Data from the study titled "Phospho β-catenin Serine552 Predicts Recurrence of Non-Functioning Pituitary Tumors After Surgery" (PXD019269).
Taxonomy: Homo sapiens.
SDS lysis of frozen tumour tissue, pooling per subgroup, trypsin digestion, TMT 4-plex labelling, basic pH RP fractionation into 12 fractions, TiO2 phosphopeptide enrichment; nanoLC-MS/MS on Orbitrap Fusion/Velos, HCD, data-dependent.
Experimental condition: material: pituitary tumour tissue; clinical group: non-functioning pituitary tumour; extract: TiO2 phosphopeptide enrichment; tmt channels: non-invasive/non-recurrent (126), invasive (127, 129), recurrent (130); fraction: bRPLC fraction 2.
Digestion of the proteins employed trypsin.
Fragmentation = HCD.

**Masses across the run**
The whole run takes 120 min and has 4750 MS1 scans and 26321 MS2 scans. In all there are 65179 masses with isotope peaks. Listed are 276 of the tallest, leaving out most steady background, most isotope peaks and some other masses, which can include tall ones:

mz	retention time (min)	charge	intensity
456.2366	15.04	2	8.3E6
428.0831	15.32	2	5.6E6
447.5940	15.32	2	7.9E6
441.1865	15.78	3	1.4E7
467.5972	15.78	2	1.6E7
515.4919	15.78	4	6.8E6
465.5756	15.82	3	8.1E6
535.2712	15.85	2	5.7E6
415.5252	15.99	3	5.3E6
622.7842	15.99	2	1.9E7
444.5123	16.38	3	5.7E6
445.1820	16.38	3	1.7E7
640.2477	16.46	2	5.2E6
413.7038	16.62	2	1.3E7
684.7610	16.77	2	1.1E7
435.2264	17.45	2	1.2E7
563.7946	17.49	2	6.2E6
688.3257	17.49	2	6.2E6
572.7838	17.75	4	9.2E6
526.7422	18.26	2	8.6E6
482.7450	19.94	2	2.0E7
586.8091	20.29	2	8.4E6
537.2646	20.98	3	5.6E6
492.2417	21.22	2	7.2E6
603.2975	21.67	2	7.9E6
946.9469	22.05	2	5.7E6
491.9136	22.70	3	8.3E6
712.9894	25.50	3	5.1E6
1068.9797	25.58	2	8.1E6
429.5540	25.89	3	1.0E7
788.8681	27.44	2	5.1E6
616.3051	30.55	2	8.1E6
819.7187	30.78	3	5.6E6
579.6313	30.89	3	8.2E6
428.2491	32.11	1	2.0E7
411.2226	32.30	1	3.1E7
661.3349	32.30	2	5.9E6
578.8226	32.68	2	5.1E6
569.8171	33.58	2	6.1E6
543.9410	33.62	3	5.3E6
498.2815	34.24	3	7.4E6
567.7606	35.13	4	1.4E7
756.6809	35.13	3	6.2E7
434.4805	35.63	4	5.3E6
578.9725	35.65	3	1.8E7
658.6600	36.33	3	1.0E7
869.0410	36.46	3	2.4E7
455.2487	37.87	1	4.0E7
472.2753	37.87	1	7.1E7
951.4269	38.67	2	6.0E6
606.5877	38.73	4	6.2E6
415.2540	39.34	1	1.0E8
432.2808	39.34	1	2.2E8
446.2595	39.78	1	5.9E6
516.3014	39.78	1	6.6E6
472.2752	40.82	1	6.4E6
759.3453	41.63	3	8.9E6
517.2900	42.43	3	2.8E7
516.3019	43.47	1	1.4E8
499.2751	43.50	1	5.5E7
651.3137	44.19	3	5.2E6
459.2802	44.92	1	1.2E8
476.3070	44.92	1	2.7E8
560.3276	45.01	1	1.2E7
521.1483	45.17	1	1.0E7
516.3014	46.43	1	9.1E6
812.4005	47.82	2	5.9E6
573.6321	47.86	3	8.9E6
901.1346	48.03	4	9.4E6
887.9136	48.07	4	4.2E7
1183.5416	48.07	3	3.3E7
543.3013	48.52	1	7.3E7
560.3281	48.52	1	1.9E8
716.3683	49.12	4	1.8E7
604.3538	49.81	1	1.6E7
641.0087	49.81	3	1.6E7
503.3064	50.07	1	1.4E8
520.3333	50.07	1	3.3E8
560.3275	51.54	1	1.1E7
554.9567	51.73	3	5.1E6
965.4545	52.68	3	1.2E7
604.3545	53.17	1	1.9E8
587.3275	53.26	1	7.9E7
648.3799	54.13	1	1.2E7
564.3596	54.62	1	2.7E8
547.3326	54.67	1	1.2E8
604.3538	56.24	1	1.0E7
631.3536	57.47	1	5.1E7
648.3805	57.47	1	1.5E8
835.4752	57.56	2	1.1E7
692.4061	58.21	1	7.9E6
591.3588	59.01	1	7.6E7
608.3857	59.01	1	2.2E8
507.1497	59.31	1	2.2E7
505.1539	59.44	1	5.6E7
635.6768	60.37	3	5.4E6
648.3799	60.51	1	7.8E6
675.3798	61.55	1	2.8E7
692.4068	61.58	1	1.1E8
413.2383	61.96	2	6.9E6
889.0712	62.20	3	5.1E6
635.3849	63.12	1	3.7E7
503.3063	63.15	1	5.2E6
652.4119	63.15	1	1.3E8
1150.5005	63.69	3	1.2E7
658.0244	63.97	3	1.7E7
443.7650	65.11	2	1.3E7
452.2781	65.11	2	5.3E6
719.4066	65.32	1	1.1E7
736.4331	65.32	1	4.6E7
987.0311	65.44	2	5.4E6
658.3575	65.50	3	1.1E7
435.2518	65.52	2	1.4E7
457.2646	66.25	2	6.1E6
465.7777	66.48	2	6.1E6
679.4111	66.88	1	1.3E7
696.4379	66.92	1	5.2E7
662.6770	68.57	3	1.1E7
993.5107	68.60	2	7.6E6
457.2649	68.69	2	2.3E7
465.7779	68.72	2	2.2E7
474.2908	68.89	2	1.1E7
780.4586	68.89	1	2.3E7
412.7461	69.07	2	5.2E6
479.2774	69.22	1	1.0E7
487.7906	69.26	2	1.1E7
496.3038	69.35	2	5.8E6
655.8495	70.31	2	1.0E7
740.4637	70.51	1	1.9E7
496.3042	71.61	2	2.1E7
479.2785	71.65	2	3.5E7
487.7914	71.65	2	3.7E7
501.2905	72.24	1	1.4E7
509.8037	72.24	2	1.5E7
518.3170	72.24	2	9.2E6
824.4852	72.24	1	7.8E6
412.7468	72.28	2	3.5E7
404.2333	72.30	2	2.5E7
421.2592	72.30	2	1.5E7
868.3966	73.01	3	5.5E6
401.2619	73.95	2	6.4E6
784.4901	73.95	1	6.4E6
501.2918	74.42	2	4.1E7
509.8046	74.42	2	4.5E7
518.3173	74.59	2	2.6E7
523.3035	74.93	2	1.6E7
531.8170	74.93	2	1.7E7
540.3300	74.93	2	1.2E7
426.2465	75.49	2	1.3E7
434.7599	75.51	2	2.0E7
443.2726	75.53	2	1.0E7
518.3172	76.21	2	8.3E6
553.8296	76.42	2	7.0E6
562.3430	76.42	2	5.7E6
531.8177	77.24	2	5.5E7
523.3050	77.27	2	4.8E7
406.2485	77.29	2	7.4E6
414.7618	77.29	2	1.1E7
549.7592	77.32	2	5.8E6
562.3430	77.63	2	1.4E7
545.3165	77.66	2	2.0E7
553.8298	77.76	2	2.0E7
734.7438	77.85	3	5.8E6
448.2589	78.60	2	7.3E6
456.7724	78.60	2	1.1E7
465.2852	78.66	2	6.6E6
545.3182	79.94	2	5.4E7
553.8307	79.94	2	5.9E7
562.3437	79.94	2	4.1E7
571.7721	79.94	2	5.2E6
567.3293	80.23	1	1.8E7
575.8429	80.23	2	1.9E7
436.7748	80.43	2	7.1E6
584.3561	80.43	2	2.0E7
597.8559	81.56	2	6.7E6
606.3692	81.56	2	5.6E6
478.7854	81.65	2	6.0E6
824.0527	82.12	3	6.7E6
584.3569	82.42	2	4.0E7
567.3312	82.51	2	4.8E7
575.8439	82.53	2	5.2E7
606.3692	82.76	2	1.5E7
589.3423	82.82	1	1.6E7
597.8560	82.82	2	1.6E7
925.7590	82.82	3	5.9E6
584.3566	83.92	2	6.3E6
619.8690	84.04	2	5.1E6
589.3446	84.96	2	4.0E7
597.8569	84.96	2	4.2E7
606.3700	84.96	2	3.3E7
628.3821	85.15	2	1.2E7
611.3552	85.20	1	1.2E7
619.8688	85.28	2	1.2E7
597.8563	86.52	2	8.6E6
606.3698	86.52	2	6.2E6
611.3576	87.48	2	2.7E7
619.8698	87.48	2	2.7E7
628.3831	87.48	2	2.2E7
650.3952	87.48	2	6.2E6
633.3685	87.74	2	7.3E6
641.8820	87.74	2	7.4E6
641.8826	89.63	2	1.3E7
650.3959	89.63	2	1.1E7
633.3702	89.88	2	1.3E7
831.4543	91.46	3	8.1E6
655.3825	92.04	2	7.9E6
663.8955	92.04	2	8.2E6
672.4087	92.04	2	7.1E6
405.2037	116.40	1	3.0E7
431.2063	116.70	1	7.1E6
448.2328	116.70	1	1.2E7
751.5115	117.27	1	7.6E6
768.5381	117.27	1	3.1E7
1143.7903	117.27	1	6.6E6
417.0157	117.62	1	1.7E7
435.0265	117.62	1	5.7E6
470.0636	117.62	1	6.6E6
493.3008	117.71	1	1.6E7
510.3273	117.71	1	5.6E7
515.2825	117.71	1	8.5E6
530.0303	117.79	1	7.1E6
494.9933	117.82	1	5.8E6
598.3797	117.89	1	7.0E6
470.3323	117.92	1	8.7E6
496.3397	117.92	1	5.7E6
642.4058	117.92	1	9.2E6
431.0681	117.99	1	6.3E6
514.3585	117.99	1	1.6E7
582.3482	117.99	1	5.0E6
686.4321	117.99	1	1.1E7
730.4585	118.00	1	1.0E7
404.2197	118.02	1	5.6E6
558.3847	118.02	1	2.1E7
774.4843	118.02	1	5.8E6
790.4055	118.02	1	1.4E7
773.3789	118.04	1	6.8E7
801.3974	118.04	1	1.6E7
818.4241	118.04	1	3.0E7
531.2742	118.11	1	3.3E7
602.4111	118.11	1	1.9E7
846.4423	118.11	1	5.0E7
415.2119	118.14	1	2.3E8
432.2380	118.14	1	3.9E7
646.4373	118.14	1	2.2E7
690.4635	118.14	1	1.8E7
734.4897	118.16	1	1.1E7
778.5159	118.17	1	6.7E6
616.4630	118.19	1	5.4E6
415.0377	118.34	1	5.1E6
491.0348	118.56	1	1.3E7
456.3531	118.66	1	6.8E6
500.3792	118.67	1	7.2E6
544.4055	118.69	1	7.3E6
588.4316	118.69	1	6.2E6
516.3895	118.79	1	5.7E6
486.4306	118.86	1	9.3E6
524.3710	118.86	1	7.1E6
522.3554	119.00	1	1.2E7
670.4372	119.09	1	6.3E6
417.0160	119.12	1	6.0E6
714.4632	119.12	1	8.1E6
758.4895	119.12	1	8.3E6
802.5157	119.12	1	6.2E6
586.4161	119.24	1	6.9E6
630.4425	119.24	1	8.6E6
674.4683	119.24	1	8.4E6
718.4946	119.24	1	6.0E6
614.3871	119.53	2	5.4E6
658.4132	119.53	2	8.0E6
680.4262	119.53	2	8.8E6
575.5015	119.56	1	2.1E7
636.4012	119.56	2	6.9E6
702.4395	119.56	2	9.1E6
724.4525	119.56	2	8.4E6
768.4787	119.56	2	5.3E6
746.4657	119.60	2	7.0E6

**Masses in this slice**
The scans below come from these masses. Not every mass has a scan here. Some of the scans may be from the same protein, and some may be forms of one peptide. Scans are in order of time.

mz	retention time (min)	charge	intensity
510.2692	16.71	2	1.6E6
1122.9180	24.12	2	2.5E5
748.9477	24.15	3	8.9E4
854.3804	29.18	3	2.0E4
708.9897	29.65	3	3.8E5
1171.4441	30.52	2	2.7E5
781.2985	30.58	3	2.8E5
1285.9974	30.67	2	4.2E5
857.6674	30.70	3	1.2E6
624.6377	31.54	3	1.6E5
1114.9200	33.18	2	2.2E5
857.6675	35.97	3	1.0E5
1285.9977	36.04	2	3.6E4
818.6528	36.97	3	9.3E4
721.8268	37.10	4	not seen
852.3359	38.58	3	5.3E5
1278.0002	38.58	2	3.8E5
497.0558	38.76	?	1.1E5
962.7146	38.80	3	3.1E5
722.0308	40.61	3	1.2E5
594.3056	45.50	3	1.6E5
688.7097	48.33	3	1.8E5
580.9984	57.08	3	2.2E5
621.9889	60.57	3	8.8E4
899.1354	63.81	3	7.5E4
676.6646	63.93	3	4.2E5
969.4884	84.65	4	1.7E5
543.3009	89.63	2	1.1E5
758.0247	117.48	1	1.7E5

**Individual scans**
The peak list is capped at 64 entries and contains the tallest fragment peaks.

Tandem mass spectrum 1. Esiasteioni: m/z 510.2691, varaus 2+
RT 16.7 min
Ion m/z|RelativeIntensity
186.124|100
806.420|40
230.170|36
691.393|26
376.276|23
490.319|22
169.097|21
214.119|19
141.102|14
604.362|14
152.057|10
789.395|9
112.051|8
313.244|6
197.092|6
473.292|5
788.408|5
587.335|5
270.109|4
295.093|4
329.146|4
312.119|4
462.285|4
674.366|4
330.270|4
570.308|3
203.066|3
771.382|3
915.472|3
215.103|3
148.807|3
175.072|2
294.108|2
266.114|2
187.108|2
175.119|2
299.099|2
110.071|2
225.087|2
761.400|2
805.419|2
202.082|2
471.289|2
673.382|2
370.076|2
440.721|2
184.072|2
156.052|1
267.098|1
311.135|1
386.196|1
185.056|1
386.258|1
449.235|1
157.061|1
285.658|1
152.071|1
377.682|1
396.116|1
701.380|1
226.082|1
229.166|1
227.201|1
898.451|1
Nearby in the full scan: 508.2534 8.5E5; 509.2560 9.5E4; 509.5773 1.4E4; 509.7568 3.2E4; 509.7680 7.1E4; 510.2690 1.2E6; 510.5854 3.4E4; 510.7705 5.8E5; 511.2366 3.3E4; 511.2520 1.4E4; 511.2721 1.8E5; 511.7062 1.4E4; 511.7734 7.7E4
Best match: NVDSNNK[TMT6plex] - secure, 99%
Protein: DNA-dependent protein kinase catalytic subunit (PRKDC, P78527)
Ions assigned: {"376.276": "y(1)", "490.319": "y(2)", "604.362": "y(3)", "691.393": "y(4)", "806.420": "y(5)", "214.119": "b(2)", "329.146": "b(3)", "473.292": "y(2)-NH3", "587.335": "y(3)-NH3", "673.382": "y(4)-H2O", "674.366": "y(4)-NH3", "788.408": "y(5)-H2O", "789.395": "y(5)-NH3", "197.092": "b(2)-NH3", "311.135": "b(3)-H2O", "312.119": "b(3)-NH3", "186.124": "a(2)", "175.072": "internal DS-CO", "184.072": "internal SN-H2O", "185.056": "internal DS-H2O", "187.108": "internal VD-CO", "202.082": "internal SN", "203.066": "internal DS", "215.103": "internal VD", "230.170": "intact tag"}

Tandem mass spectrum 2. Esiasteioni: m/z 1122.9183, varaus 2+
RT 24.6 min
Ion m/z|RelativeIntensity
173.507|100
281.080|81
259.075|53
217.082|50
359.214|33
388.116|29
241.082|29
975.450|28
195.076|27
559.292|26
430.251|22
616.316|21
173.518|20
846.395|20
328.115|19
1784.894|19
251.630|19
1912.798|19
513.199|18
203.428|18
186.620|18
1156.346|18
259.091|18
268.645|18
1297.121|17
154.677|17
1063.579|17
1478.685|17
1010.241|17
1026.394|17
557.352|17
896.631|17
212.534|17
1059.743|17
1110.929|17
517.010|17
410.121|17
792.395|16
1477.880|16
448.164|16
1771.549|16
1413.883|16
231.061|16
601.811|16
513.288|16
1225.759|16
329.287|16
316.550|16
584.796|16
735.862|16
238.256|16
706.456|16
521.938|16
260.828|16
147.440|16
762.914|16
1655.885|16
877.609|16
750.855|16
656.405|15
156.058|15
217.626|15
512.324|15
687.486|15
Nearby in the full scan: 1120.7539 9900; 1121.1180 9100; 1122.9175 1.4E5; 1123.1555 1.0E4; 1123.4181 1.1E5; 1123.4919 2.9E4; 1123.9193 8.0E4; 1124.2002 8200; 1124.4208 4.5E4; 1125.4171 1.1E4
Best match: [TMT6plex]-EAEGTEEGGEEEDDEEM[Oxidation]D - secure, 99%
Protein: Neurosecretory protein VGF (VGF, O15240)
Ions assigned: {"281.080": "y(2)", "410.121": "y(3)", "1156.346": "y(9)", "359.214": "b(1)", "430.251": "b(2)", "559.292": "b(3)", "616.316": "b(4)", "846.395": "b(6)", "975.450": "b(7)", "217.082": "y(2)-CH4SO"}

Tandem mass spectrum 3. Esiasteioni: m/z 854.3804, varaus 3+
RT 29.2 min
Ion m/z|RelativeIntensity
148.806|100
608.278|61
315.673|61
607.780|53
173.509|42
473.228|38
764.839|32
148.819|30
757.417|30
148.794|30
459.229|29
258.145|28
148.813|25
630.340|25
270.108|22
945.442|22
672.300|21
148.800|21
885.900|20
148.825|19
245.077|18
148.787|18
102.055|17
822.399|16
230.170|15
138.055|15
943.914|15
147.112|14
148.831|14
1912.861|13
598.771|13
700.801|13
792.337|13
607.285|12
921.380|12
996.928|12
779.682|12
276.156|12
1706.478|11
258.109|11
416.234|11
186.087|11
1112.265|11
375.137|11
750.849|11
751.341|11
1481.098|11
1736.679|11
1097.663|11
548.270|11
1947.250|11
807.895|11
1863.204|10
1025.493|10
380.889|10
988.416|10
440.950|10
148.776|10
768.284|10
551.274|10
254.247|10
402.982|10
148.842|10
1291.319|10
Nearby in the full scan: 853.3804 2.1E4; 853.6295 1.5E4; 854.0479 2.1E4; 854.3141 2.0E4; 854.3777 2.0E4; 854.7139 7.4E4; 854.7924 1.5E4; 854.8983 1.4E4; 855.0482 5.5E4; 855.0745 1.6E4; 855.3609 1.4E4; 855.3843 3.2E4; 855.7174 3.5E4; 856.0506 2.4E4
Best match: unidentified

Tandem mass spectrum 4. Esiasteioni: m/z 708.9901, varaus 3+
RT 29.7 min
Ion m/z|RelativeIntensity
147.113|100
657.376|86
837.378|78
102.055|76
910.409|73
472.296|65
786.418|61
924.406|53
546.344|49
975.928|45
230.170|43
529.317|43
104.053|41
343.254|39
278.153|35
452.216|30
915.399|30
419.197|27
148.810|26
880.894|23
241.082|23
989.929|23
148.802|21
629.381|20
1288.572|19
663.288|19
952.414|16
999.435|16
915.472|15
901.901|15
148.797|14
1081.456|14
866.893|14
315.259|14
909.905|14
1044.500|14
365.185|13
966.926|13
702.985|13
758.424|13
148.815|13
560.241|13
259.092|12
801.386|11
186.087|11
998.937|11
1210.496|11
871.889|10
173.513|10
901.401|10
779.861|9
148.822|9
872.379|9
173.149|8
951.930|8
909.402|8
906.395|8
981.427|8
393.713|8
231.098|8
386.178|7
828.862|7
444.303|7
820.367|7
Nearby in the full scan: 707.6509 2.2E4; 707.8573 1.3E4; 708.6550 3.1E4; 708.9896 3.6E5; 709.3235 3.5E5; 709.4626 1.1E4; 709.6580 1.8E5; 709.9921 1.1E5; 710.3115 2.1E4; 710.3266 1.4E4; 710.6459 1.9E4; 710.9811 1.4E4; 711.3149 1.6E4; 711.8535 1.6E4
Best match: [TMT6plex]-EQVAEETS[Phospho]GDS[Phospho]K[TMT6plex]AR - uncertain, 50%; [TMT6plex]-EQVAEET[Phospho]SGDS[Phospho]K[TMT6plex]AR - outside chance, 20%; [TMT6plex]-EQVAEET[Phospho]S[Phospho]GDSK[TMT6plex]AR - outside chance, 15%
Positional isomers that this scan does not fully resolve.
Protein: Replication factor C subunit 1 (RFC1, P35251), if the peptide is right
Ions assigned under the best match: {"1210.496": "y(8)", "657.376": "b(4)", "786.418": "b(5)", "975.928": "b(13)²⁺", "966.926": "b(13)-H2O²⁺", "629.381": "a(4)", "758.424": "a(5)", "702.985": "precursor-H2O³⁺", "102.055": "imm. E", "230.170": "intact tag"}

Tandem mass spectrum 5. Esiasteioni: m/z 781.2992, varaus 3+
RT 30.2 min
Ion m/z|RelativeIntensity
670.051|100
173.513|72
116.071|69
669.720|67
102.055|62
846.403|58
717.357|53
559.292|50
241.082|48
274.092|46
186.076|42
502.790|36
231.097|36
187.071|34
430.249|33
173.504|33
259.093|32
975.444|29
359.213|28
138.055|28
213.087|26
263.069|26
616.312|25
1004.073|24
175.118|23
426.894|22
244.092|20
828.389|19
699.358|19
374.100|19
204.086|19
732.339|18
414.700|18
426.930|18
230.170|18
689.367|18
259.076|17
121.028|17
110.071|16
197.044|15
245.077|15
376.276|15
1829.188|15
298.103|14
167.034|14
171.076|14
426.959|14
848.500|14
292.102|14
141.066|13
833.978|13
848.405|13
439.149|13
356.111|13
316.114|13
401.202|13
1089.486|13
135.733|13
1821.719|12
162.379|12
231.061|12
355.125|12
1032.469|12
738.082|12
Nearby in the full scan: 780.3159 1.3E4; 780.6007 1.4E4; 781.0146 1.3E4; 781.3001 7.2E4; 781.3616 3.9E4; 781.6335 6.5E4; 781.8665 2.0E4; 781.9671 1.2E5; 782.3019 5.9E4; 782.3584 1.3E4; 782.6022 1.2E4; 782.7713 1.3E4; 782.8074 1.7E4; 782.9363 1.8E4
Against scan 2, this peptide measures about 97.05 Da heavier. Recurring here: that scan's b(1), b(2), b(3), b(4), b(6) and b(7).
Best match: [TMT6plex]-EAEGTEEGGEEEDDEEM[Oxidation]DP - secure, 99%
Protein: Neurosecretory protein VGF (VGF, O15240)
Ions assigned: {"116.071": "y(1)", "231.097": "y(2)", "359.213": "b(1)", "430.249": "b(2)", "559.292": "b(3)", "616.312": "b(4)", "717.357": "b(5)", "846.403": "b(6)", "975.444": "b(7)", "1032.469": "b(8)", "1089.486": "b(9)", "213.087": "y(2)-H2O", "828.389": "b(6)-H2O", "689.367": "a(5)", "244.092": "internal EGG", "298.103": "internal EEG-H2O", "316.114": "internal EEG", "102.055": "imm. E", "230.170": "intact tag"}

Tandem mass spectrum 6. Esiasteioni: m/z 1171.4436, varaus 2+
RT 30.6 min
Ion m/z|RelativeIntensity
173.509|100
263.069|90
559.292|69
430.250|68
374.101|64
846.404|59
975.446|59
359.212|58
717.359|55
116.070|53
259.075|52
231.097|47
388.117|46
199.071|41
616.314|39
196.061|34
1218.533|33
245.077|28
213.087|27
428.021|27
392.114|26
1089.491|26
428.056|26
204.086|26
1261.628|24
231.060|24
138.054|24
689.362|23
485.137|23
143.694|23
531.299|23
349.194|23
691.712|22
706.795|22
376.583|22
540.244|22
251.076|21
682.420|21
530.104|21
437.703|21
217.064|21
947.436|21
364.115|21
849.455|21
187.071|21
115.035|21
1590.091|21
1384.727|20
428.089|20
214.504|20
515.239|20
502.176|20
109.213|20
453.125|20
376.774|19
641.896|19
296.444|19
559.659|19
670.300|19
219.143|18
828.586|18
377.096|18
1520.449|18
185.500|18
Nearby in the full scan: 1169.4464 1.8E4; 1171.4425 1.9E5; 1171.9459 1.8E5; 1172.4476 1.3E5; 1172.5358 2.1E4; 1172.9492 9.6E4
The same neutral mass as scan 5, at another charge and at about the same time. The peaks in common include that scan's b(3), b(4), b(5), b(6), b(7), b(9), y(1) and y(2).
Best match: [TMT6plex]-EAEGTEEGGEEEDDEEM[Oxidation]DP - secure, 99%
Protein: Neurosecretory protein VGF (VGF, O15240)
Ions assigned: {"116.070": "y(1)", "231.097": "y(2)", "359.212": "b(1)", "430.250": "b(2)", "559.292": "b(3)", "616.314": "b(4)", "717.359": "b(5)", "846.404": "b(6)", "975.446": "b(7)", "1089.491": "b(9)", "1218.533": "b(10)", "213.087": "y(2)-H2O", "531.299": "a(3)", "689.362": "a(5)", "374.101": "internal EM[Oxidation]D-H2O", "392.114": "internal EM[Oxidation]D"}

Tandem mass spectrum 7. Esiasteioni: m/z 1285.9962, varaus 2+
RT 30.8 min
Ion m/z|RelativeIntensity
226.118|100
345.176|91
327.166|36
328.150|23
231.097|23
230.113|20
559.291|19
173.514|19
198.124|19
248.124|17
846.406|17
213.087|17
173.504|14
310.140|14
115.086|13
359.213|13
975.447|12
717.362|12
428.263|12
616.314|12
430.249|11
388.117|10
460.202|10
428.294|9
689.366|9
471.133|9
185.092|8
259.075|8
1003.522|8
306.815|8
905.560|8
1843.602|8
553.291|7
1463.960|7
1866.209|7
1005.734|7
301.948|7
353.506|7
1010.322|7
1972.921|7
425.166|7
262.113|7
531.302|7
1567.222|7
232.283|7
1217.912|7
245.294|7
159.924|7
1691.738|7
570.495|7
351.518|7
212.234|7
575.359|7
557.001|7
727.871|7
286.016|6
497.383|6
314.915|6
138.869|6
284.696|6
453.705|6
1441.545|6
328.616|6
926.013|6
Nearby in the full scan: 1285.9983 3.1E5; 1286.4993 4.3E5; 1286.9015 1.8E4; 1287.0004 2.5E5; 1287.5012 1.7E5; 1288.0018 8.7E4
Compared with scan 5, the neutral mass is about 229.10 Da heavier. Shared peaks include scan 5's b(1), b(2), b(3), b(4), b(5), b(6) and b(7). Moved by the same mass: scan 5's y(1) to 345.176 (y(3) here), y(2) to 460.202 (y(4) here).
Best match: [TMT6plex]-EAEGTEEGGEEEDDEEM[Oxidation]DPQT - secure, 99%
Protein: Neurosecretory protein VGF (VGF, O15240)
Ions assigned: {"248.124": "y(2)", "345.176": "y(3)", "460.202": "y(4)", "359.213": "b(1)", "430.249": "b(2)", "559.291": "b(3)", "616.314": "b(4)", "717.362": "b(5)", "846.406": "b(6)", "975.447": "b(7)", "230.113": "y(2)-H2O", "231.097": "y(2)-NH3", "327.166": "y(3)-H2O", "328.150": "y(3)-NH3", "531.302": "a(3)", "689.366": "a(5)"}

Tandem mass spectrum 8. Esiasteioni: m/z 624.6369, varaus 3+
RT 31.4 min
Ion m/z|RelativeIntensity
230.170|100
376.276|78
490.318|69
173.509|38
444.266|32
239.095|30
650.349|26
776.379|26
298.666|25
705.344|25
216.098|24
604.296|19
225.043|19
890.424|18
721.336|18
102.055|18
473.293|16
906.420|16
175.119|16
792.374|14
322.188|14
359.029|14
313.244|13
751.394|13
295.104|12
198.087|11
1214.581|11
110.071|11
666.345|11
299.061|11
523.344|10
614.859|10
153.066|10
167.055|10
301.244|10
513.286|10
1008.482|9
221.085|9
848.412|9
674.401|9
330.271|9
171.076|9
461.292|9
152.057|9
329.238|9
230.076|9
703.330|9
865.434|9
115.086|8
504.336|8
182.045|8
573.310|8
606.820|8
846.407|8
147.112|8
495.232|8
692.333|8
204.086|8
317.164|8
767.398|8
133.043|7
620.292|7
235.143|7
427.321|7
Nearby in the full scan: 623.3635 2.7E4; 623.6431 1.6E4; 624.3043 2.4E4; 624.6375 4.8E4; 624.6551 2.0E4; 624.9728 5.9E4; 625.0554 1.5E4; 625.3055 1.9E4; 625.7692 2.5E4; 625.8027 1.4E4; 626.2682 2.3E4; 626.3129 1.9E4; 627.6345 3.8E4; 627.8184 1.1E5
Best match: [TMT6plex]-VC[Carbamidomethyl]DTAFTC[Carbamidomethyl]NSQLAR - favoured, 80%
Protein: Zinc finger protein 808 (ZNF808, Q8N4W9), if the peptide is right
Ions assigned: {"175.119": "y(1)", "848.412": "y(7)", "329.238": "b(1)", "604.296": "b(3)", "705.344": "b(4)", "776.379": "b(5)", "301.244": "a(1)", "133.043": "imm. C(cam)", "230.170": "intact tag"}

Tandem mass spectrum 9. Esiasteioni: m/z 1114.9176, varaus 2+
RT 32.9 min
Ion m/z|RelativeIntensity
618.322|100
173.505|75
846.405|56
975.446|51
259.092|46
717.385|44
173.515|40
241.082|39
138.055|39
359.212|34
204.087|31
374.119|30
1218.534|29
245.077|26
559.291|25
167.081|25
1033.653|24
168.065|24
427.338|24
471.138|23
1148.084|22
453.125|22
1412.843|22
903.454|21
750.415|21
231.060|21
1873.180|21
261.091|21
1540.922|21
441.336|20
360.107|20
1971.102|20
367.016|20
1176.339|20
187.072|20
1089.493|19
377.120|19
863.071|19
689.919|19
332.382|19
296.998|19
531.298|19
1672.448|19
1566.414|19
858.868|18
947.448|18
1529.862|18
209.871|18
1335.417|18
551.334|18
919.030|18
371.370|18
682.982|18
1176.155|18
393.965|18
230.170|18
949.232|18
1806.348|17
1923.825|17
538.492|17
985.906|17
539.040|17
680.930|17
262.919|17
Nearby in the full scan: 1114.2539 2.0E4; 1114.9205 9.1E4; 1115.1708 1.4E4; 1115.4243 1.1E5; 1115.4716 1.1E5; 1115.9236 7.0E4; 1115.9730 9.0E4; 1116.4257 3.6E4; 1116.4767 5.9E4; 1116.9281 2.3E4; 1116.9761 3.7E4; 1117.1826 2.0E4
Relative to scan 2, the neutral mass is about 16.00 Da lighter. The peaks in common include that scan's b(1), b(3), b(6) and b(7).
Best match: [TMT6plex]-EAEGTEEGGEEEDDEEMD - uncertain, 55%
Protein: Neurosecretory protein VGF (VGF, O15240), if the peptide is right
Ions assigned: {"359.212": "b(1)", "559.291": "b(3)", "846.405": "b(6)", "975.446": "b(7)", "1089.493": "b(9)", "1218.534": "b(10)", "531.298": "a(3)", "947.448": "a(7)", "230.170": "intact tag"}

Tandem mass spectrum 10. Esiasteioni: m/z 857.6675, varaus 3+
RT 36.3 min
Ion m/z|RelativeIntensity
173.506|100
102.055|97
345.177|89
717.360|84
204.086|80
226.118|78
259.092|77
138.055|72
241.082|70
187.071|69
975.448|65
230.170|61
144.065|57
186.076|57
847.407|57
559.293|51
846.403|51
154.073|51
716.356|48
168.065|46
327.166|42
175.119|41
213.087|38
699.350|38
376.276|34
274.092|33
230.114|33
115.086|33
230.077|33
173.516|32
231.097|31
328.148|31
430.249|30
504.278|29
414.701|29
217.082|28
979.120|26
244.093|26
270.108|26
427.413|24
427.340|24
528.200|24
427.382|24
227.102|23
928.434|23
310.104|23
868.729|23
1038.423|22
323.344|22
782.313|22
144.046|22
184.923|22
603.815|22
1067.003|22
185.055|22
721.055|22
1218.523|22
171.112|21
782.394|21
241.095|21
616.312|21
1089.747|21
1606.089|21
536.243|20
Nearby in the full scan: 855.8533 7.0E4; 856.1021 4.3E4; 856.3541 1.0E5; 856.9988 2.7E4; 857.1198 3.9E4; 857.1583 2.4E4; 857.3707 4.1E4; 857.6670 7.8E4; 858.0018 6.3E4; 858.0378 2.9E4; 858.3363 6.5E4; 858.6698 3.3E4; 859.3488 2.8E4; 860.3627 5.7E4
The same neutral mass as scan 7, in a different charge state, but 6 min later. Recurring here: scan 7's b(2), b(3), b(4), b(5), b(6), b(7) and y(3).
Best match: [TMT6plex]-EAEGTEEGGEEEDDEEM[Oxidation]DPQT - probable, 90%
Protein: Neurosecretory protein VGF (VGF, O15240)
Ions assigned: {"345.177": "y(3)", "430.249": "b(2)", "559.293": "b(3)", "616.312": "b(4)", "717.360": "b(5)", "846.403": "b(6)", "975.448": "b(7)", "1218.523": "b(10)", "102.055": "y(1)-H2O", "230.114": "y(2)-H2O", "231.097": "y(2)-NH3", "327.166": "y(3)-H2O", "328.148": "y(3)-NH3", "699.350": "b(5)-H2O", "244.093": "internal EGG", "230.170": "intact tag"}

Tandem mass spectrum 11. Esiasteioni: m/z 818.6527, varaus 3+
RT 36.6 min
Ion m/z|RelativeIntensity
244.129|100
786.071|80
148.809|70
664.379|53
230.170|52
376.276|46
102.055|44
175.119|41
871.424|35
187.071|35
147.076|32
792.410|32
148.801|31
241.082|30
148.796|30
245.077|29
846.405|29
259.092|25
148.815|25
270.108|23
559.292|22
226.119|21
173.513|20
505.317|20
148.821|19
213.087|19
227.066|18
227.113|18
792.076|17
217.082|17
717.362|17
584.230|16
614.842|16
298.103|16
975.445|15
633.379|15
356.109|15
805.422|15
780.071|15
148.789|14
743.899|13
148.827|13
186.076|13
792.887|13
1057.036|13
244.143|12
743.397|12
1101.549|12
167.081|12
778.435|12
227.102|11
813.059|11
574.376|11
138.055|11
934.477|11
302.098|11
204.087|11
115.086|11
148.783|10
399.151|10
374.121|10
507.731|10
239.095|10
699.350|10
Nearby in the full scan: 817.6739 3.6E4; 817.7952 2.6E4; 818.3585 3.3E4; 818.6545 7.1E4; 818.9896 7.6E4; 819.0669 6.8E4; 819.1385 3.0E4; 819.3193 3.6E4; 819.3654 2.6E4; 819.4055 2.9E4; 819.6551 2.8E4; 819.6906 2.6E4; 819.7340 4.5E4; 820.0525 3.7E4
Against scan 5, the neutral mass is about 112.06 Da heavier. Shared peaks include scan 5's b(3), b(5), b(6) and b(7).
Best match: [TMT6plex]-EAEGTEEGGEEEDDEEMDPQ - probable, 90%
Protein: Neurosecretory protein VGF (VGF, O15240)
Ions assigned: {"147.076": "y(1)", "244.129": "y(2)", "559.292": "b(3)", "717.362": "b(5)", "846.405": "b(6)", "975.445": "b(7)", "226.119": "y(2)-H2O", "227.102": "y(2)-NH3", "699.350": "b(5)-H2O", "102.055": "imm. E", "230.170": "intact tag"}

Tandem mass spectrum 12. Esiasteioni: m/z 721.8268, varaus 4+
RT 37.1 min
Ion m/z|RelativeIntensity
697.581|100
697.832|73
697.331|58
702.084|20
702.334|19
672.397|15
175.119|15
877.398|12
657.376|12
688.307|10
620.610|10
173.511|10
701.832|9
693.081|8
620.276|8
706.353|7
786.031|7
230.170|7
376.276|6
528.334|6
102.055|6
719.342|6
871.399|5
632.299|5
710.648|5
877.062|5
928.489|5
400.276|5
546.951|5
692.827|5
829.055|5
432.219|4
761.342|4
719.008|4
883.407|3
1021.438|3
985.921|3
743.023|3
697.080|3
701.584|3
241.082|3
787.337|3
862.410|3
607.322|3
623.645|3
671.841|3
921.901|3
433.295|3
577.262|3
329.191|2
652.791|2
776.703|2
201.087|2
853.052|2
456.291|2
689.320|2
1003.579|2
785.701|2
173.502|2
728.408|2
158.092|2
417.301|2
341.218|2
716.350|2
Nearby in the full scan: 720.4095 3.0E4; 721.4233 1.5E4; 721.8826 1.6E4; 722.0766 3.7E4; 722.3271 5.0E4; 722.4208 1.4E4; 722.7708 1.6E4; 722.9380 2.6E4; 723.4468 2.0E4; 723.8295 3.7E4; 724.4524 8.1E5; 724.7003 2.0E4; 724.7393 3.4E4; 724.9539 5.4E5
Best match: [TMT6plex]-GLQEAAEERES[Phospho]AREEEEAEQER - secure, 99%
Protein: Neurosecretory protein VGF (VGF, O15240)
Ions assigned: {"175.119": "y(1)", "432.219": "y(3)", "632.299": "y(5)", "761.342": "y(6)", "652.791": "y(10)²⁺", "688.307": "y(11)²⁺", "400.276": "b(2)", "528.334": "b(3)", "657.376": "b(4)", "728.408": "b(5)", "928.489": "b(7)", "607.322": "b(9)²⁺", "671.841": "b(10)²⁺", "158.092": "y(1)-NH3", "787.337": "y(13)-H3PO4²⁺", "706.353": "b(11)-H3PO4²⁺", "697.331": "precursor-H3PO4⁴⁺", "102.055": "imm. E", "230.170": "intact tag", "697.581": "precursor-H3PO4⁴⁺ iso1", "697.832": "precursor-H3PO4⁴⁺ iso2"}

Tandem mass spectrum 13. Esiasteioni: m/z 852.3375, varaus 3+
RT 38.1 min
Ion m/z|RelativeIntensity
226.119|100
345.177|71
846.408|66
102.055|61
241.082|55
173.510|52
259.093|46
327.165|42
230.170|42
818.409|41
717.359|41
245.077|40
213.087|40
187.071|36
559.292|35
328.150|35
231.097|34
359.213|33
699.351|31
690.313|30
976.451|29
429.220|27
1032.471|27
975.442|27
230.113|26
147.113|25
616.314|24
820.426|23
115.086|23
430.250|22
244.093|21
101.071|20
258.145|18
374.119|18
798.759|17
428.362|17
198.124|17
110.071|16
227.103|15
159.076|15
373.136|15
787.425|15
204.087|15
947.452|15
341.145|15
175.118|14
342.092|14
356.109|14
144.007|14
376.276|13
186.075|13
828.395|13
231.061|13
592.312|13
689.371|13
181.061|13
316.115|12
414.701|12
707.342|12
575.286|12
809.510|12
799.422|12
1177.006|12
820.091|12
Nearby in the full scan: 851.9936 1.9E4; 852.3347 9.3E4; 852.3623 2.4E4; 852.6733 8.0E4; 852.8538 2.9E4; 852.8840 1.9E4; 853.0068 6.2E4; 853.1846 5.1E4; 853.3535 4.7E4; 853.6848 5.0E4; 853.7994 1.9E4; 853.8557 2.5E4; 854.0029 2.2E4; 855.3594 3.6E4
Relative to scan 7, the neutral mass is about 15.99 Da lighter. The peaks in common include that scan's b(1), b(2), b(3), b(4), b(5), b(6), b(7) and y(3).
Best match: [TMT6plex]-EAEGTEEGGEEEDDEEMDPQT - probable, 90%
Protein: Neurosecretory protein VGF (VGF, O15240)
Ions assigned: {"345.177": "y(3)", "359.213": "b(1)", "430.250": "b(2)", "559.292": "b(3)", "616.314": "b(4)", "717.359": "b(5)", "846.408": "b(6)", "975.442": "b(7)", "1032.471": "b(8)", "102.055": "y(1)-H2O", "230.113": "y(2)-H2O", "231.097": "y(2)-NH3", "327.165": "y(3)-H2O", "328.150": "y(3)-NH3", "699.351": "b(5)-H2O", "828.395": "b(6)-H2O", "689.371": "a(5)", "818.409": "a(6)", "947.452": "a(7)", "244.093": "internal EGG", "316.115": "internal EEG", "341.145": "internal DPQ", "356.109": "internal EED-H2O", "373.136": "internal EEGG", "374.119": "internal EED", "101.071": "imm. Q", "230.170": "intact tag", "976.451": "b(7) iso1"}

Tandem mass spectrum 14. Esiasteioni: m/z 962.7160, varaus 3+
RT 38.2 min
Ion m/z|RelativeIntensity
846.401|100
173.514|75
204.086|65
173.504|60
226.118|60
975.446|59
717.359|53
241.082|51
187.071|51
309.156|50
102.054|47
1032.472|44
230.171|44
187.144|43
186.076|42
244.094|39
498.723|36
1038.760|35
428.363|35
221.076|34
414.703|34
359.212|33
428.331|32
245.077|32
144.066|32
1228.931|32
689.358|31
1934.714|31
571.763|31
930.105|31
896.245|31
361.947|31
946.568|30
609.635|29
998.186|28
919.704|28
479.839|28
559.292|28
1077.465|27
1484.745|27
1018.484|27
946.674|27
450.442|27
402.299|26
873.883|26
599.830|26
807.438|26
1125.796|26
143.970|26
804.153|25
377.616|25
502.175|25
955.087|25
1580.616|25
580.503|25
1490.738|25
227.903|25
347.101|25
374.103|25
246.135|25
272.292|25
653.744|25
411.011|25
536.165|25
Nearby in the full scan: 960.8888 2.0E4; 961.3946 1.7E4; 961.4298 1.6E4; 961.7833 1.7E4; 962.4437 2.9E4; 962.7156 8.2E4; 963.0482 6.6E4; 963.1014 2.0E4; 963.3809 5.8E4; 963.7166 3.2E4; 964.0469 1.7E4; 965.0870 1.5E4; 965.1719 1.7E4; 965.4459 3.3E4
Compared with scan 10, the neutral mass is about 315.15 Da heavier. Shared peaks include that scan's b(3), b(5), b(6) and b(7).
Best match: [TMT6plex]-EAEGTEEGGEEEDDEEM[Oxidation]DPQTIDS - favoured, 70%; [TMT6plex]-EAEGTEEGGEEEDDEEMDP[Oxidation]QTIDS - outside chance, 15%
Positional isomers that this scan does not fully resolve.
Protein: Neurosecretory protein VGF (VGF, O15240)
Ions assigned under the best match: {"221.076": "y(2)", "359.212": "b(1)", "559.292": "b(3)", "717.359": "b(5)", "846.401": "b(6)", "975.446": "b(7)", "1032.472": "b(8)", "102.054": "imm. E", "230.171": "intact tag"}

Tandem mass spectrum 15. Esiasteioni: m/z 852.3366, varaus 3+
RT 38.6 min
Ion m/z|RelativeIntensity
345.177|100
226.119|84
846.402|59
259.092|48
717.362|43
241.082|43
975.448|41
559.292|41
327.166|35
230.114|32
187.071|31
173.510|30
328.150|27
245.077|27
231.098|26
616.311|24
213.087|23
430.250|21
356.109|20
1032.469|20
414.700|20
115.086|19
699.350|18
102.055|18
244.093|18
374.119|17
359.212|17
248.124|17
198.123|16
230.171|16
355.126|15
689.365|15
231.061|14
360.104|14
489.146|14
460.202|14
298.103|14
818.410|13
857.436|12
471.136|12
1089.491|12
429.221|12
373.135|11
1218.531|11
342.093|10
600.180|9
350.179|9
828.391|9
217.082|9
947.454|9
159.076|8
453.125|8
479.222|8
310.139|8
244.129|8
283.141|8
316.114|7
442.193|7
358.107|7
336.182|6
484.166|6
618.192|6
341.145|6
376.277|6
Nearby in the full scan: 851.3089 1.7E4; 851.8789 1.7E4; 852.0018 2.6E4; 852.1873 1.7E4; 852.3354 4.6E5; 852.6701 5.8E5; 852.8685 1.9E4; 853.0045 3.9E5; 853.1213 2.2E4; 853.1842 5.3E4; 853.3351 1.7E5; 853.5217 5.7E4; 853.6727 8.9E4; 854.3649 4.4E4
Same precursor as scan 13. The peaks in common include that scan's b(2), b(3), b(4), b(5), b(6), b(7), b(8) and y(3).
Best match: [TMT6plex]-EAEGTEEGGEEEDDEEMDPQT - secure, 99%
Protein: Neurosecretory protein VGF (VGF, O15240)
Ions assigned: {"248.124": "y(2)", "345.177": "y(3)", "460.202": "y(4)", "359.212": "b(1)", "430.250": "b(2)", "559.292": "b(3)", "616.311": "b(4)", "717.362": "b(5)", "846.402": "b(6)", "975.448": "b(7)", "1032.469": "b(8)", "1089.491": "b(9)", "1218.531": "b(10)", "102.055": "y(1)-H2O", "230.114": "y(2)-H2O", "231.098": "y(2)-NH3", "327.166": "y(3)-H2O", "328.150": "y(3)-NH3", "442.193": "y(4)-H2O", "699.350": "b(5)-H2O", "828.391": "b(6)-H2O", "689.365": "a(5)", "818.410": "a(6)", "947.454": "a(7)", "159.076": "internal GT", "187.071": "internal EG", "198.123": "internal PQ-CO", "213.087": "internal DP", "217.082": "internal ED-CO", "226.119": "internal PQ", "231.061": "internal DD", "241.082": "internal EE-H2O", "244.093": "internal EGG", "245.077": "internal ED", "259.092": "internal EE", "298.103": "internal EEG-H2O", "316.114": "internal EEG", "341.145": "internal DPQ", "342.093": "internal EDD-H2O", "356.109": "internal EED-H2O", "360.104": "internal EDD", "373.135": "internal EEGG", "374.119": "internal EED", "489.146": "internal EEDD", "230.171": "intact tag"}

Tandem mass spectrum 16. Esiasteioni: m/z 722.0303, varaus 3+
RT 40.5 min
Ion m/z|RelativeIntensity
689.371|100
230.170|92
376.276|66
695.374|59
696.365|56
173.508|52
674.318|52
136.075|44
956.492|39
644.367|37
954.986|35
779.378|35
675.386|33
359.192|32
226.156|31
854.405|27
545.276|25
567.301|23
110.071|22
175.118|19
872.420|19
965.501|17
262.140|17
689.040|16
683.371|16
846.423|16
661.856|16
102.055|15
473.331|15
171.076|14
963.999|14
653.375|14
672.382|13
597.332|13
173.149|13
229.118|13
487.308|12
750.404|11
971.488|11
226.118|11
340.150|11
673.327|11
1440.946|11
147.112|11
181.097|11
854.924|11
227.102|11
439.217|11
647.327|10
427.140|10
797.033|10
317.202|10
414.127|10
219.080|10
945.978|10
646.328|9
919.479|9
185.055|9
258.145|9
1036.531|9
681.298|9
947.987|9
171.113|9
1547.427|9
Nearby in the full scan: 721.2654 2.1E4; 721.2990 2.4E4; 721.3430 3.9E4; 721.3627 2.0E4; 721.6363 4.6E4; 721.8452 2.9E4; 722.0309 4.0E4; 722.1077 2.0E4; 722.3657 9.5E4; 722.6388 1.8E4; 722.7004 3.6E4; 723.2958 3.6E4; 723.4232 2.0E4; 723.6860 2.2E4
Best match: [TMT6plex]-SYSPDGK[TMT6plex]ES[Phospho]PSDK[TMT6plex] - secure, 99%
Protein: Matrin-3 (MATR3, P43243)
Ions assigned: {"376.276": "y(1)", "675.386": "y(4)", "317.202": "b(1)", "567.301": "b(3)", "779.378": "b(5)", "597.332": "b(7)²⁺", "661.856": "b(8)²⁺", "644.367": "y(8)-H3PO4²⁺", "750.404": "y(10)-H3PO4²⁺", "696.365": "b(9)-H3PO4²⁺", "689.371": "precursor-H3PO4³⁺", "102.055": "imm. E", "136.075": "imm. Y", "230.170": "intact tag"}

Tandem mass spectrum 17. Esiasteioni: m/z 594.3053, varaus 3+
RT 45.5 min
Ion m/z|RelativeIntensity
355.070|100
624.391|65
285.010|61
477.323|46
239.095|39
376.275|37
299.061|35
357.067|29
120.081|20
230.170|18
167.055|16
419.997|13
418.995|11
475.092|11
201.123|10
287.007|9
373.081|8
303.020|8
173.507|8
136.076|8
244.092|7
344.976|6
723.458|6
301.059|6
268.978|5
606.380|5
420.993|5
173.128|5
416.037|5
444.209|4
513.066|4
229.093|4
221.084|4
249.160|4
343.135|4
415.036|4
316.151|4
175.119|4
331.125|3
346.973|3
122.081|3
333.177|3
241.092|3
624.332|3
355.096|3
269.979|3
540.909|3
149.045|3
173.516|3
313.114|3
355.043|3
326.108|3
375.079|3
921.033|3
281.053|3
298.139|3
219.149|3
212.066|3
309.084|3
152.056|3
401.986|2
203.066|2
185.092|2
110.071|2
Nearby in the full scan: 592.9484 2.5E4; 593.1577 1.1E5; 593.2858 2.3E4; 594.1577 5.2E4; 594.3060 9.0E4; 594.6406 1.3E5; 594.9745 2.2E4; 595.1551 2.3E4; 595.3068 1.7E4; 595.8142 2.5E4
Best match: LSDQSANNNNVFTK[TMT6plex] - secure, 99%
Protein: Tax1-binding protein 1 (TAX1BP1, Q86VP1)
Ions assigned: {"376.275": "y(1)", "477.323": "y(2)", "624.391": "y(3)", "723.458": "y(4)", "201.123": "b(2)", "316.151": "b(3)", "444.209": "b(4)", "606.380": "y(3)-H2O", "298.139": "b(3)-H2O", "173.128": "a(2)", "313.114": "internal SDQ-H2O", "331.125": "internal SDQ", "343.135": "internal NNN", "120.081": "imm. F", "230.170": "intact tag"}

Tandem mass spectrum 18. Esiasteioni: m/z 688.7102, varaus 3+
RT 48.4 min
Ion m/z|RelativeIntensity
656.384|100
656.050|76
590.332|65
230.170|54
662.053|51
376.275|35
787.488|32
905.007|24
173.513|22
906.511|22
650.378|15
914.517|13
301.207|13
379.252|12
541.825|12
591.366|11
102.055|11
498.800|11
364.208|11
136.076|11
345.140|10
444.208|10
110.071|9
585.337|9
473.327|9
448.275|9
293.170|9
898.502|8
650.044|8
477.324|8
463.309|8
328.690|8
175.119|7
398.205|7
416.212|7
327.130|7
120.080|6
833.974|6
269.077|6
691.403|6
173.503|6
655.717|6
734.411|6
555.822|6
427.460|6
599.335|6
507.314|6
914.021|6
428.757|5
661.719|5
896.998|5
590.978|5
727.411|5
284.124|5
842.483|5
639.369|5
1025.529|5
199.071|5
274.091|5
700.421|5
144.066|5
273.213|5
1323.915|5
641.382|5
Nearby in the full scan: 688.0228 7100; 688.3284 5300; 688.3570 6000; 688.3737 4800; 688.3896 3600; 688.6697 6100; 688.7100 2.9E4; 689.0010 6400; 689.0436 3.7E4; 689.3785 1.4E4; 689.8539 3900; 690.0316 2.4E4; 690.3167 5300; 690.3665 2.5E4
Best match: [TMT6plex]-AFHAALRNS[Phospho]PVNTK[TMT6plex] - secure, 99%
Protein: Actin-related protein 2/3 complex subunit 5-like protein (ARPC5L, Q9BPX5)
Ions assigned: {"376.275": "y(1)", "477.324": "y(2)", "591.366": "y(3)", "787.488": "y(5)", "301.207": "b(1)", "448.275": "b(2)", "585.337": "b(3)", "293.170": "b(3)²⁺", "328.690": "b(4)²⁺", "727.411": "b(5)", "364.208": "b(5)²⁺", "498.800": "b(7)²⁺", "555.822": "b(8)²⁺", "428.757": "y(6)-H3PO4²⁺", "691.403": "y(11)-H3PO4²⁺", "590.332": "b(9)-H3PO4²⁺", "273.213": "a(1)", "656.050": "precursor-H3PO4³⁺", "110.071": "imm. H", "120.080": "imm. F", "230.170": "intact tag", "656.384": "precursor-H3PO4³⁺ iso1"}

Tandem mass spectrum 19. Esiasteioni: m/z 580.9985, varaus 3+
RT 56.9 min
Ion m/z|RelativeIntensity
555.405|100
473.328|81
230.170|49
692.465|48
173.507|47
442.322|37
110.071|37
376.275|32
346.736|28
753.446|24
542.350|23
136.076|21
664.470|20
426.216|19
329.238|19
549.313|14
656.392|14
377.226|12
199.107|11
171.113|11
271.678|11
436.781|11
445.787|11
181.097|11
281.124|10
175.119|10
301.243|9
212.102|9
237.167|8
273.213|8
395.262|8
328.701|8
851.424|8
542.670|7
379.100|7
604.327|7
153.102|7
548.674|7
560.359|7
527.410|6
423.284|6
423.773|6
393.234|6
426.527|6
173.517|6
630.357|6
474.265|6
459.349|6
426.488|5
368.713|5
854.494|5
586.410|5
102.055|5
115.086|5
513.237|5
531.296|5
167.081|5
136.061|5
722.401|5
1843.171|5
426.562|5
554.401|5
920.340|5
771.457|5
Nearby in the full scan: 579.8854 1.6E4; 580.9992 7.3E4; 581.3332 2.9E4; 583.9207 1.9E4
Best match: [TMT6plex]-VILHPTPNS[Phospho]PK[TMT6plex] - secure, 99%
Protein: Calcium-dependent secretion activator 1 (CADPS, Q9ULU8)
Ions assigned: {"376.275": "y(1)", "473.328": "y(2)", "237.167": "y(2)²⁺", "851.424": "y(5)", "426.216": "y(5)²⁺", "329.238": "b(1)", "442.322": "b(2)", "555.405": "b(3)", "692.465": "b(4)", "346.736": "b(4)²⁺", "395.262": "b(5)²⁺", "445.787": "b(6)²⁺", "542.350": "y(3)-H3PO4", "271.678": "y(3)-H3PO4²⁺", "656.392": "y(4)-H3PO4", "328.701": "y(4)-H3PO4²⁺", "753.446": "y(5)-H3PO4", "377.226": "y(5)-H3PO4²⁺", "854.494": "y(6)-H3PO4", "436.781": "b(6)-H2O²⁺", "301.243": "a(1)", "527.410": "a(3)", "664.470": "a(4)", "171.113": "internal PT-CO", "181.097": "internal PT-H2O", "199.107": "internal PT", "212.102": "internal PN", "379.100": "internal PNS[Phospho]", "110.071": "imm. H", "230.170": "intact tag"}

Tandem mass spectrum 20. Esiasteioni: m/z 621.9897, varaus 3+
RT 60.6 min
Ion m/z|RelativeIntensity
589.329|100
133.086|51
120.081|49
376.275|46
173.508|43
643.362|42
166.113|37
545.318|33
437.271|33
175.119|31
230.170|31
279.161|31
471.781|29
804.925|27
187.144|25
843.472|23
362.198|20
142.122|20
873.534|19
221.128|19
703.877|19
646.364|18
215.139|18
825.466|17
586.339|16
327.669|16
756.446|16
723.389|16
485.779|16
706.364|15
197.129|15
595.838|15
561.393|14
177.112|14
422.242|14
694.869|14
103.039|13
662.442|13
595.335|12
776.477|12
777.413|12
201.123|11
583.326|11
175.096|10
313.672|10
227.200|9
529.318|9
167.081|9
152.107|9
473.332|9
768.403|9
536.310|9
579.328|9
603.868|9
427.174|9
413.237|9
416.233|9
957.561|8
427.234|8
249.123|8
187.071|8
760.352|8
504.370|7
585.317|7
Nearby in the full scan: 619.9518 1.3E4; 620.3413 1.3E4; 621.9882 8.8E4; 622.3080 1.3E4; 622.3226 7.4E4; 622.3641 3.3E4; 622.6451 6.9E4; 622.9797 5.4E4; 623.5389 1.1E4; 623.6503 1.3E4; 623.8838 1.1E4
Best match: [TMT6plex]-GEIGGLSLSPS[Phospho]PERR - secure, 98%
Protein: Scavenger receptor class F member 2 (SCARF2, Q96GP6)
Ions assigned: {"175.119": "y(1)", "166.113": "y(2)²⁺", "279.161": "y(4)²⁺", "416.233": "b(2)", "529.318": "b(3)", "586.339": "b(4)", "643.362": "b(5)", "756.446": "b(6)", "843.472": "b(7)", "313.672": "y(5)-H3PO4²⁺", "723.389": "y(6)-H3PO4", "362.198": "y(6)-H3PO4²⁺", "825.466": "b(7)-H2O", "589.329": "precursor-H3PO4³⁺", "230.170": "intact tag"}

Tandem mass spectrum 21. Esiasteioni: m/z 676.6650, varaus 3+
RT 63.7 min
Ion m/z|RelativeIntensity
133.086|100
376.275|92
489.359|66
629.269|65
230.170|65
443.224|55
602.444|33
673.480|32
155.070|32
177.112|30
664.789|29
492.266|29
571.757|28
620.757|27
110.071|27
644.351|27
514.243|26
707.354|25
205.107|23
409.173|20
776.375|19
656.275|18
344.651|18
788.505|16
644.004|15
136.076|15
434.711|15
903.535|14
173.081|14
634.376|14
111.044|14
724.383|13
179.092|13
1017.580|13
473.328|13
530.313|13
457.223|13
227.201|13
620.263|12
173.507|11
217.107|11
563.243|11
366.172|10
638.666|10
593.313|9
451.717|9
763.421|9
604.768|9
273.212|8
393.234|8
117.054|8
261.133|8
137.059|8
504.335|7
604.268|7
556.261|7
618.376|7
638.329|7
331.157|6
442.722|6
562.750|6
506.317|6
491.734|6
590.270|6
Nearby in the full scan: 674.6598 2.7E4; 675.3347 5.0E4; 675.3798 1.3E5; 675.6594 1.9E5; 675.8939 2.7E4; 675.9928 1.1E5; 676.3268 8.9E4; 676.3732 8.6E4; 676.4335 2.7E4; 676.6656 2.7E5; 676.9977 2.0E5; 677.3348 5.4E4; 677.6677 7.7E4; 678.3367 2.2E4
Best match: [TMT6plex]-FDTNS[Phospho]HNDDALLK[TMT6plex] - secure, 99%
Protein: Somatotropin (GH1, P01241)
Ions assigned: {"376.275": "y(1)", "489.359": "y(2)", "602.444": "y(3)", "673.480": "y(4)", "788.505": "y(5)", "903.535": "y(6)", "1017.580": "y(7)", "492.266": "b(2)", "593.313": "b(3)", "707.354": "b(4)", "776.375": "b(5)-H3PO4", "457.223": "b(6)-H3PO4²⁺", "514.243": "b(7)-H3PO4²⁺", "571.757": "b(8)-H3PO4²⁺", "629.269": "b(9)-H3PO4²⁺", "664.789": "b(10)-H3PO4²⁺", "644.004": "precursor-H3PO4³⁺", "110.071": "imm. H", "230.170": "intact tag"}

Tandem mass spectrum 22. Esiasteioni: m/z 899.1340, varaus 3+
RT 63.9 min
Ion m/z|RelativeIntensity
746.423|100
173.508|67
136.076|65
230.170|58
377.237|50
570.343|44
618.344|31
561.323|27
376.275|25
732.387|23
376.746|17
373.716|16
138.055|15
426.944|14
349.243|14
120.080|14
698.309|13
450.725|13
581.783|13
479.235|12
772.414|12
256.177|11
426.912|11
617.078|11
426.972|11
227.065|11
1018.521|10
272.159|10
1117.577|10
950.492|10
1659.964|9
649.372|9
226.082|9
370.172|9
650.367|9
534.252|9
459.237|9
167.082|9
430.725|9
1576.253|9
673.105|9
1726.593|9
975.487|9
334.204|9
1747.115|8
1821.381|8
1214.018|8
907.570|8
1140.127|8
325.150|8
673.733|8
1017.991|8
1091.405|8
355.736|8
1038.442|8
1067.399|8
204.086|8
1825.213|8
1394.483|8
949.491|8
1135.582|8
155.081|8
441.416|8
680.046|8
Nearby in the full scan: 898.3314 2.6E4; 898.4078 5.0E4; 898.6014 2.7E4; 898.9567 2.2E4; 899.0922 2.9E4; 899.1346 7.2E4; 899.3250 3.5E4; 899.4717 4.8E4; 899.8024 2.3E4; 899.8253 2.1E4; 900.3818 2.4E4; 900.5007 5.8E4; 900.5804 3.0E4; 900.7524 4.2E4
Best match: [TMT6plex]-TVGT[Phospho]PIASVPGSTNTGTVPGSEK[TMT6plex] - probable, 90%
Protein: 26S proteasome non-ATPase regulatory subunit 1 (PSMD1, Q99460)
Ions assigned: {"376.275": "y(1)", "649.372": "y(4)", "746.423": "y(5)", "373.716": "y(5)²⁺", "732.387": "y(13)²⁺", "949.491": "b(7)", "1135.582": "b(9)", "570.343": "b(4)-H3PO4", "1018.521": "b(8)-H2O", "1117.577": "b(9)-H2O", "272.159": "internal IAS", "230.170": "intact tag"}

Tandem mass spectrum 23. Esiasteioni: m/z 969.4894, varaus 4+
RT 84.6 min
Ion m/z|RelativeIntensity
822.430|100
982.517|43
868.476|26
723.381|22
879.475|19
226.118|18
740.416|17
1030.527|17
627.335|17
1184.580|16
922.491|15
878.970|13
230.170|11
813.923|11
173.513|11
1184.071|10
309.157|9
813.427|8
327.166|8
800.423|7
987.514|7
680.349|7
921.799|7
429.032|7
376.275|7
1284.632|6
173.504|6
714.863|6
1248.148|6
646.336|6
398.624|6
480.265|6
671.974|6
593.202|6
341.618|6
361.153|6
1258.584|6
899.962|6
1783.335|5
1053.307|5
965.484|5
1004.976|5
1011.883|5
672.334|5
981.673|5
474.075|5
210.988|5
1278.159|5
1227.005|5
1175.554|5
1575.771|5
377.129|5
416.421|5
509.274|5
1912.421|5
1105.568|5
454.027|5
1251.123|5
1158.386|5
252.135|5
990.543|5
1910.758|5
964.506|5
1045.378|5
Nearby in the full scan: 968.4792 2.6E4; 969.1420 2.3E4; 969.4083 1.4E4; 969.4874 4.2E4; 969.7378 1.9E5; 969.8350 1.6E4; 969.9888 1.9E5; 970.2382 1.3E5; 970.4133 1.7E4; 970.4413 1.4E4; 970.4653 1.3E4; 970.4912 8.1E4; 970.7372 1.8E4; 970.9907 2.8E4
Best match: [TMT6plex]-YSFLQNPQTSLC[Carbamidomethyl]FSESIPTPSNREETQQK[TMT6plex] - probable, 90%
Protein: Somatotropin (GH1, P01241)
Ions assigned: {"376.275": "y(1)", "723.381": "y(10)²⁺", "822.430": "y(12)²⁺", "878.970": "y(13)²⁺", "922.491": "y(14)²⁺", "1030.527": "y(16)²⁺", "1184.071": "y(18)²⁺", "480.265": "b(2)", "627.335": "b(3)", "740.416": "b(4)", "868.476": "b(5)", "982.517": "b(6)", "714.863": "y(10)-NH3²⁺", "813.427": "y(12)-H2O²⁺", "813.923": "y(12)-NH3²⁺", "1175.554": "y(18)-NH3²⁺", "964.506": "b(6)-H2O", "965.484": "b(6)-NH3", "226.118": "internal PQ", "309.157": "internal PQT-H2O", "327.166": "internal PQT", "361.153": "internal SLC[Carbamidomethyl]", "230.170": "intact tag", "879.475": "y(13)²⁺ iso1", "1184.580": "y(18)²⁺ iso1"}

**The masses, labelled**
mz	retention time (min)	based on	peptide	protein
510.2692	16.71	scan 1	NVDSNNK[TMT6plex]	PRKDC
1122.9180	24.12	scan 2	[TMT6plex]-EAEGTEEGGEEEDDEEM[Oxidation]D	VGF
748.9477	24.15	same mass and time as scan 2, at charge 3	[TMT6plex]-EAEGTEEGGEEEDDEEM[Oxidation]D	VGF
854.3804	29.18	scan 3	unassigned	-
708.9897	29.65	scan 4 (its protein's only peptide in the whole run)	[TMT6plex]-EQVAEETS[Phospho]GDS[Phospho]K[TMT6plex]AR (uncertain)	RFC1, if the peptide is right (rests on one peptide)
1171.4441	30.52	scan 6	[TMT6plex]-EAEGTEEGGEEEDDEEM[Oxidation]DP	VGF
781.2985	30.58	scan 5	[TMT6plex]-EAEGTEEGGEEEDDEEM[Oxidation]DP	VGF
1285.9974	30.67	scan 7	[TMT6plex]-EAEGTEEGGEEEDDEEM[Oxidation]DPQT	VGF
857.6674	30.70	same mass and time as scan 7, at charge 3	[TMT6plex]-EAEGTEEGGEEEDDEEM[Oxidation]DPQT	VGF
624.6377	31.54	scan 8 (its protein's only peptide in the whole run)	[TMT6plex]-VC[Carbamidomethyl]DTAFTC[Carbamidomethyl]NSQLAR (uncertain)	ZNF808, if the peptide is right (rests on one peptide)
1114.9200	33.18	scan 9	[TMT6plex]-EAEGTEEGGEEEDDEEMD (uncertain)	VGF, if the peptide is right
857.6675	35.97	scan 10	[TMT6plex]-EAEGTEEGGEEEDDEEM[Oxidation]DPQT	VGF
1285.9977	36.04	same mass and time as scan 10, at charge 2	[TMT6plex]-EAEGTEEGGEEEDDEEM[Oxidation]DPQT	VGF
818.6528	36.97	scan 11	[TMT6plex]-EAEGTEEGGEEEDDEEMDPQ	VGF
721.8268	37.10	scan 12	[TMT6plex]-GLQEAAEERES[Phospho]AREEEEAEQER	VGF
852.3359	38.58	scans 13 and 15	[TMT6plex]-EAEGTEEGGEEEDDEEMDPQT	VGF
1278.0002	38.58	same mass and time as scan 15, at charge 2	[TMT6plex]-EAEGTEEGGEEEDDEEMDPQT	VGF
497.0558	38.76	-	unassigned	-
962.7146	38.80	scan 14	[TMT6plex]-EAEGTEEGGEEEDDEEM[Oxidation]DPQTIDS (site uncertain)	VGF
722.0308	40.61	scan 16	[TMT6plex]-SYSPDGK[TMT6plex]ES[Phospho]PSDK[TMT6plex]	MATR3
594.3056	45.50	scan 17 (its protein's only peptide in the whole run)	LSDQSANNNNVFTK[TMT6plex]	TAX1BP1 (rests on one peptide)
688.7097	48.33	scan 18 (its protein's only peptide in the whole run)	[TMT6plex]-AFHAALRNS[Phospho]PVNTK[TMT6plex]	ARPC5L (rests on one peptide)
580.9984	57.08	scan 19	[TMT6plex]-VILHPTPNS[Phospho]PK[TMT6plex]	CADPS
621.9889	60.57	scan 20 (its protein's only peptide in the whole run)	[TMT6plex]-GEIGGLSLSPS[Phospho]PERR	SCARF2 (rests on one peptide)
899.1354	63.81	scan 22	[TMT6plex]-TVGT[Phospho]PIASVPGSTNTGTVPGSEK[TMT6plex]	PSMD1
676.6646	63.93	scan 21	[TMT6plex]-FDTNS[Phospho]HNDDALLK[TMT6plex]	GH1
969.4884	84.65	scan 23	[TMT6plex]-YSFLQNPQTSLC[Carbamidomethyl]FSESIPTPSNREETQQK[TMT6plex]	GH1
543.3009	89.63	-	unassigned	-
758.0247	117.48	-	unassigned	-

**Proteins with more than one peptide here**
- Scans 2, 5, 6, 7, 10, 11, 12, 13, 14 and 15: 6 peptides of Neurosecretory protein VGF (VGF, O15240). These scans cover residues 350-371 and 431-454 of its 615 residues. Scan 9 may belong here too.
- Scans 21 and 23: 2 peptides of Somatotropin (GH1, P01241). These scans cover residues 68-96 and 172-184 of its 217 residues.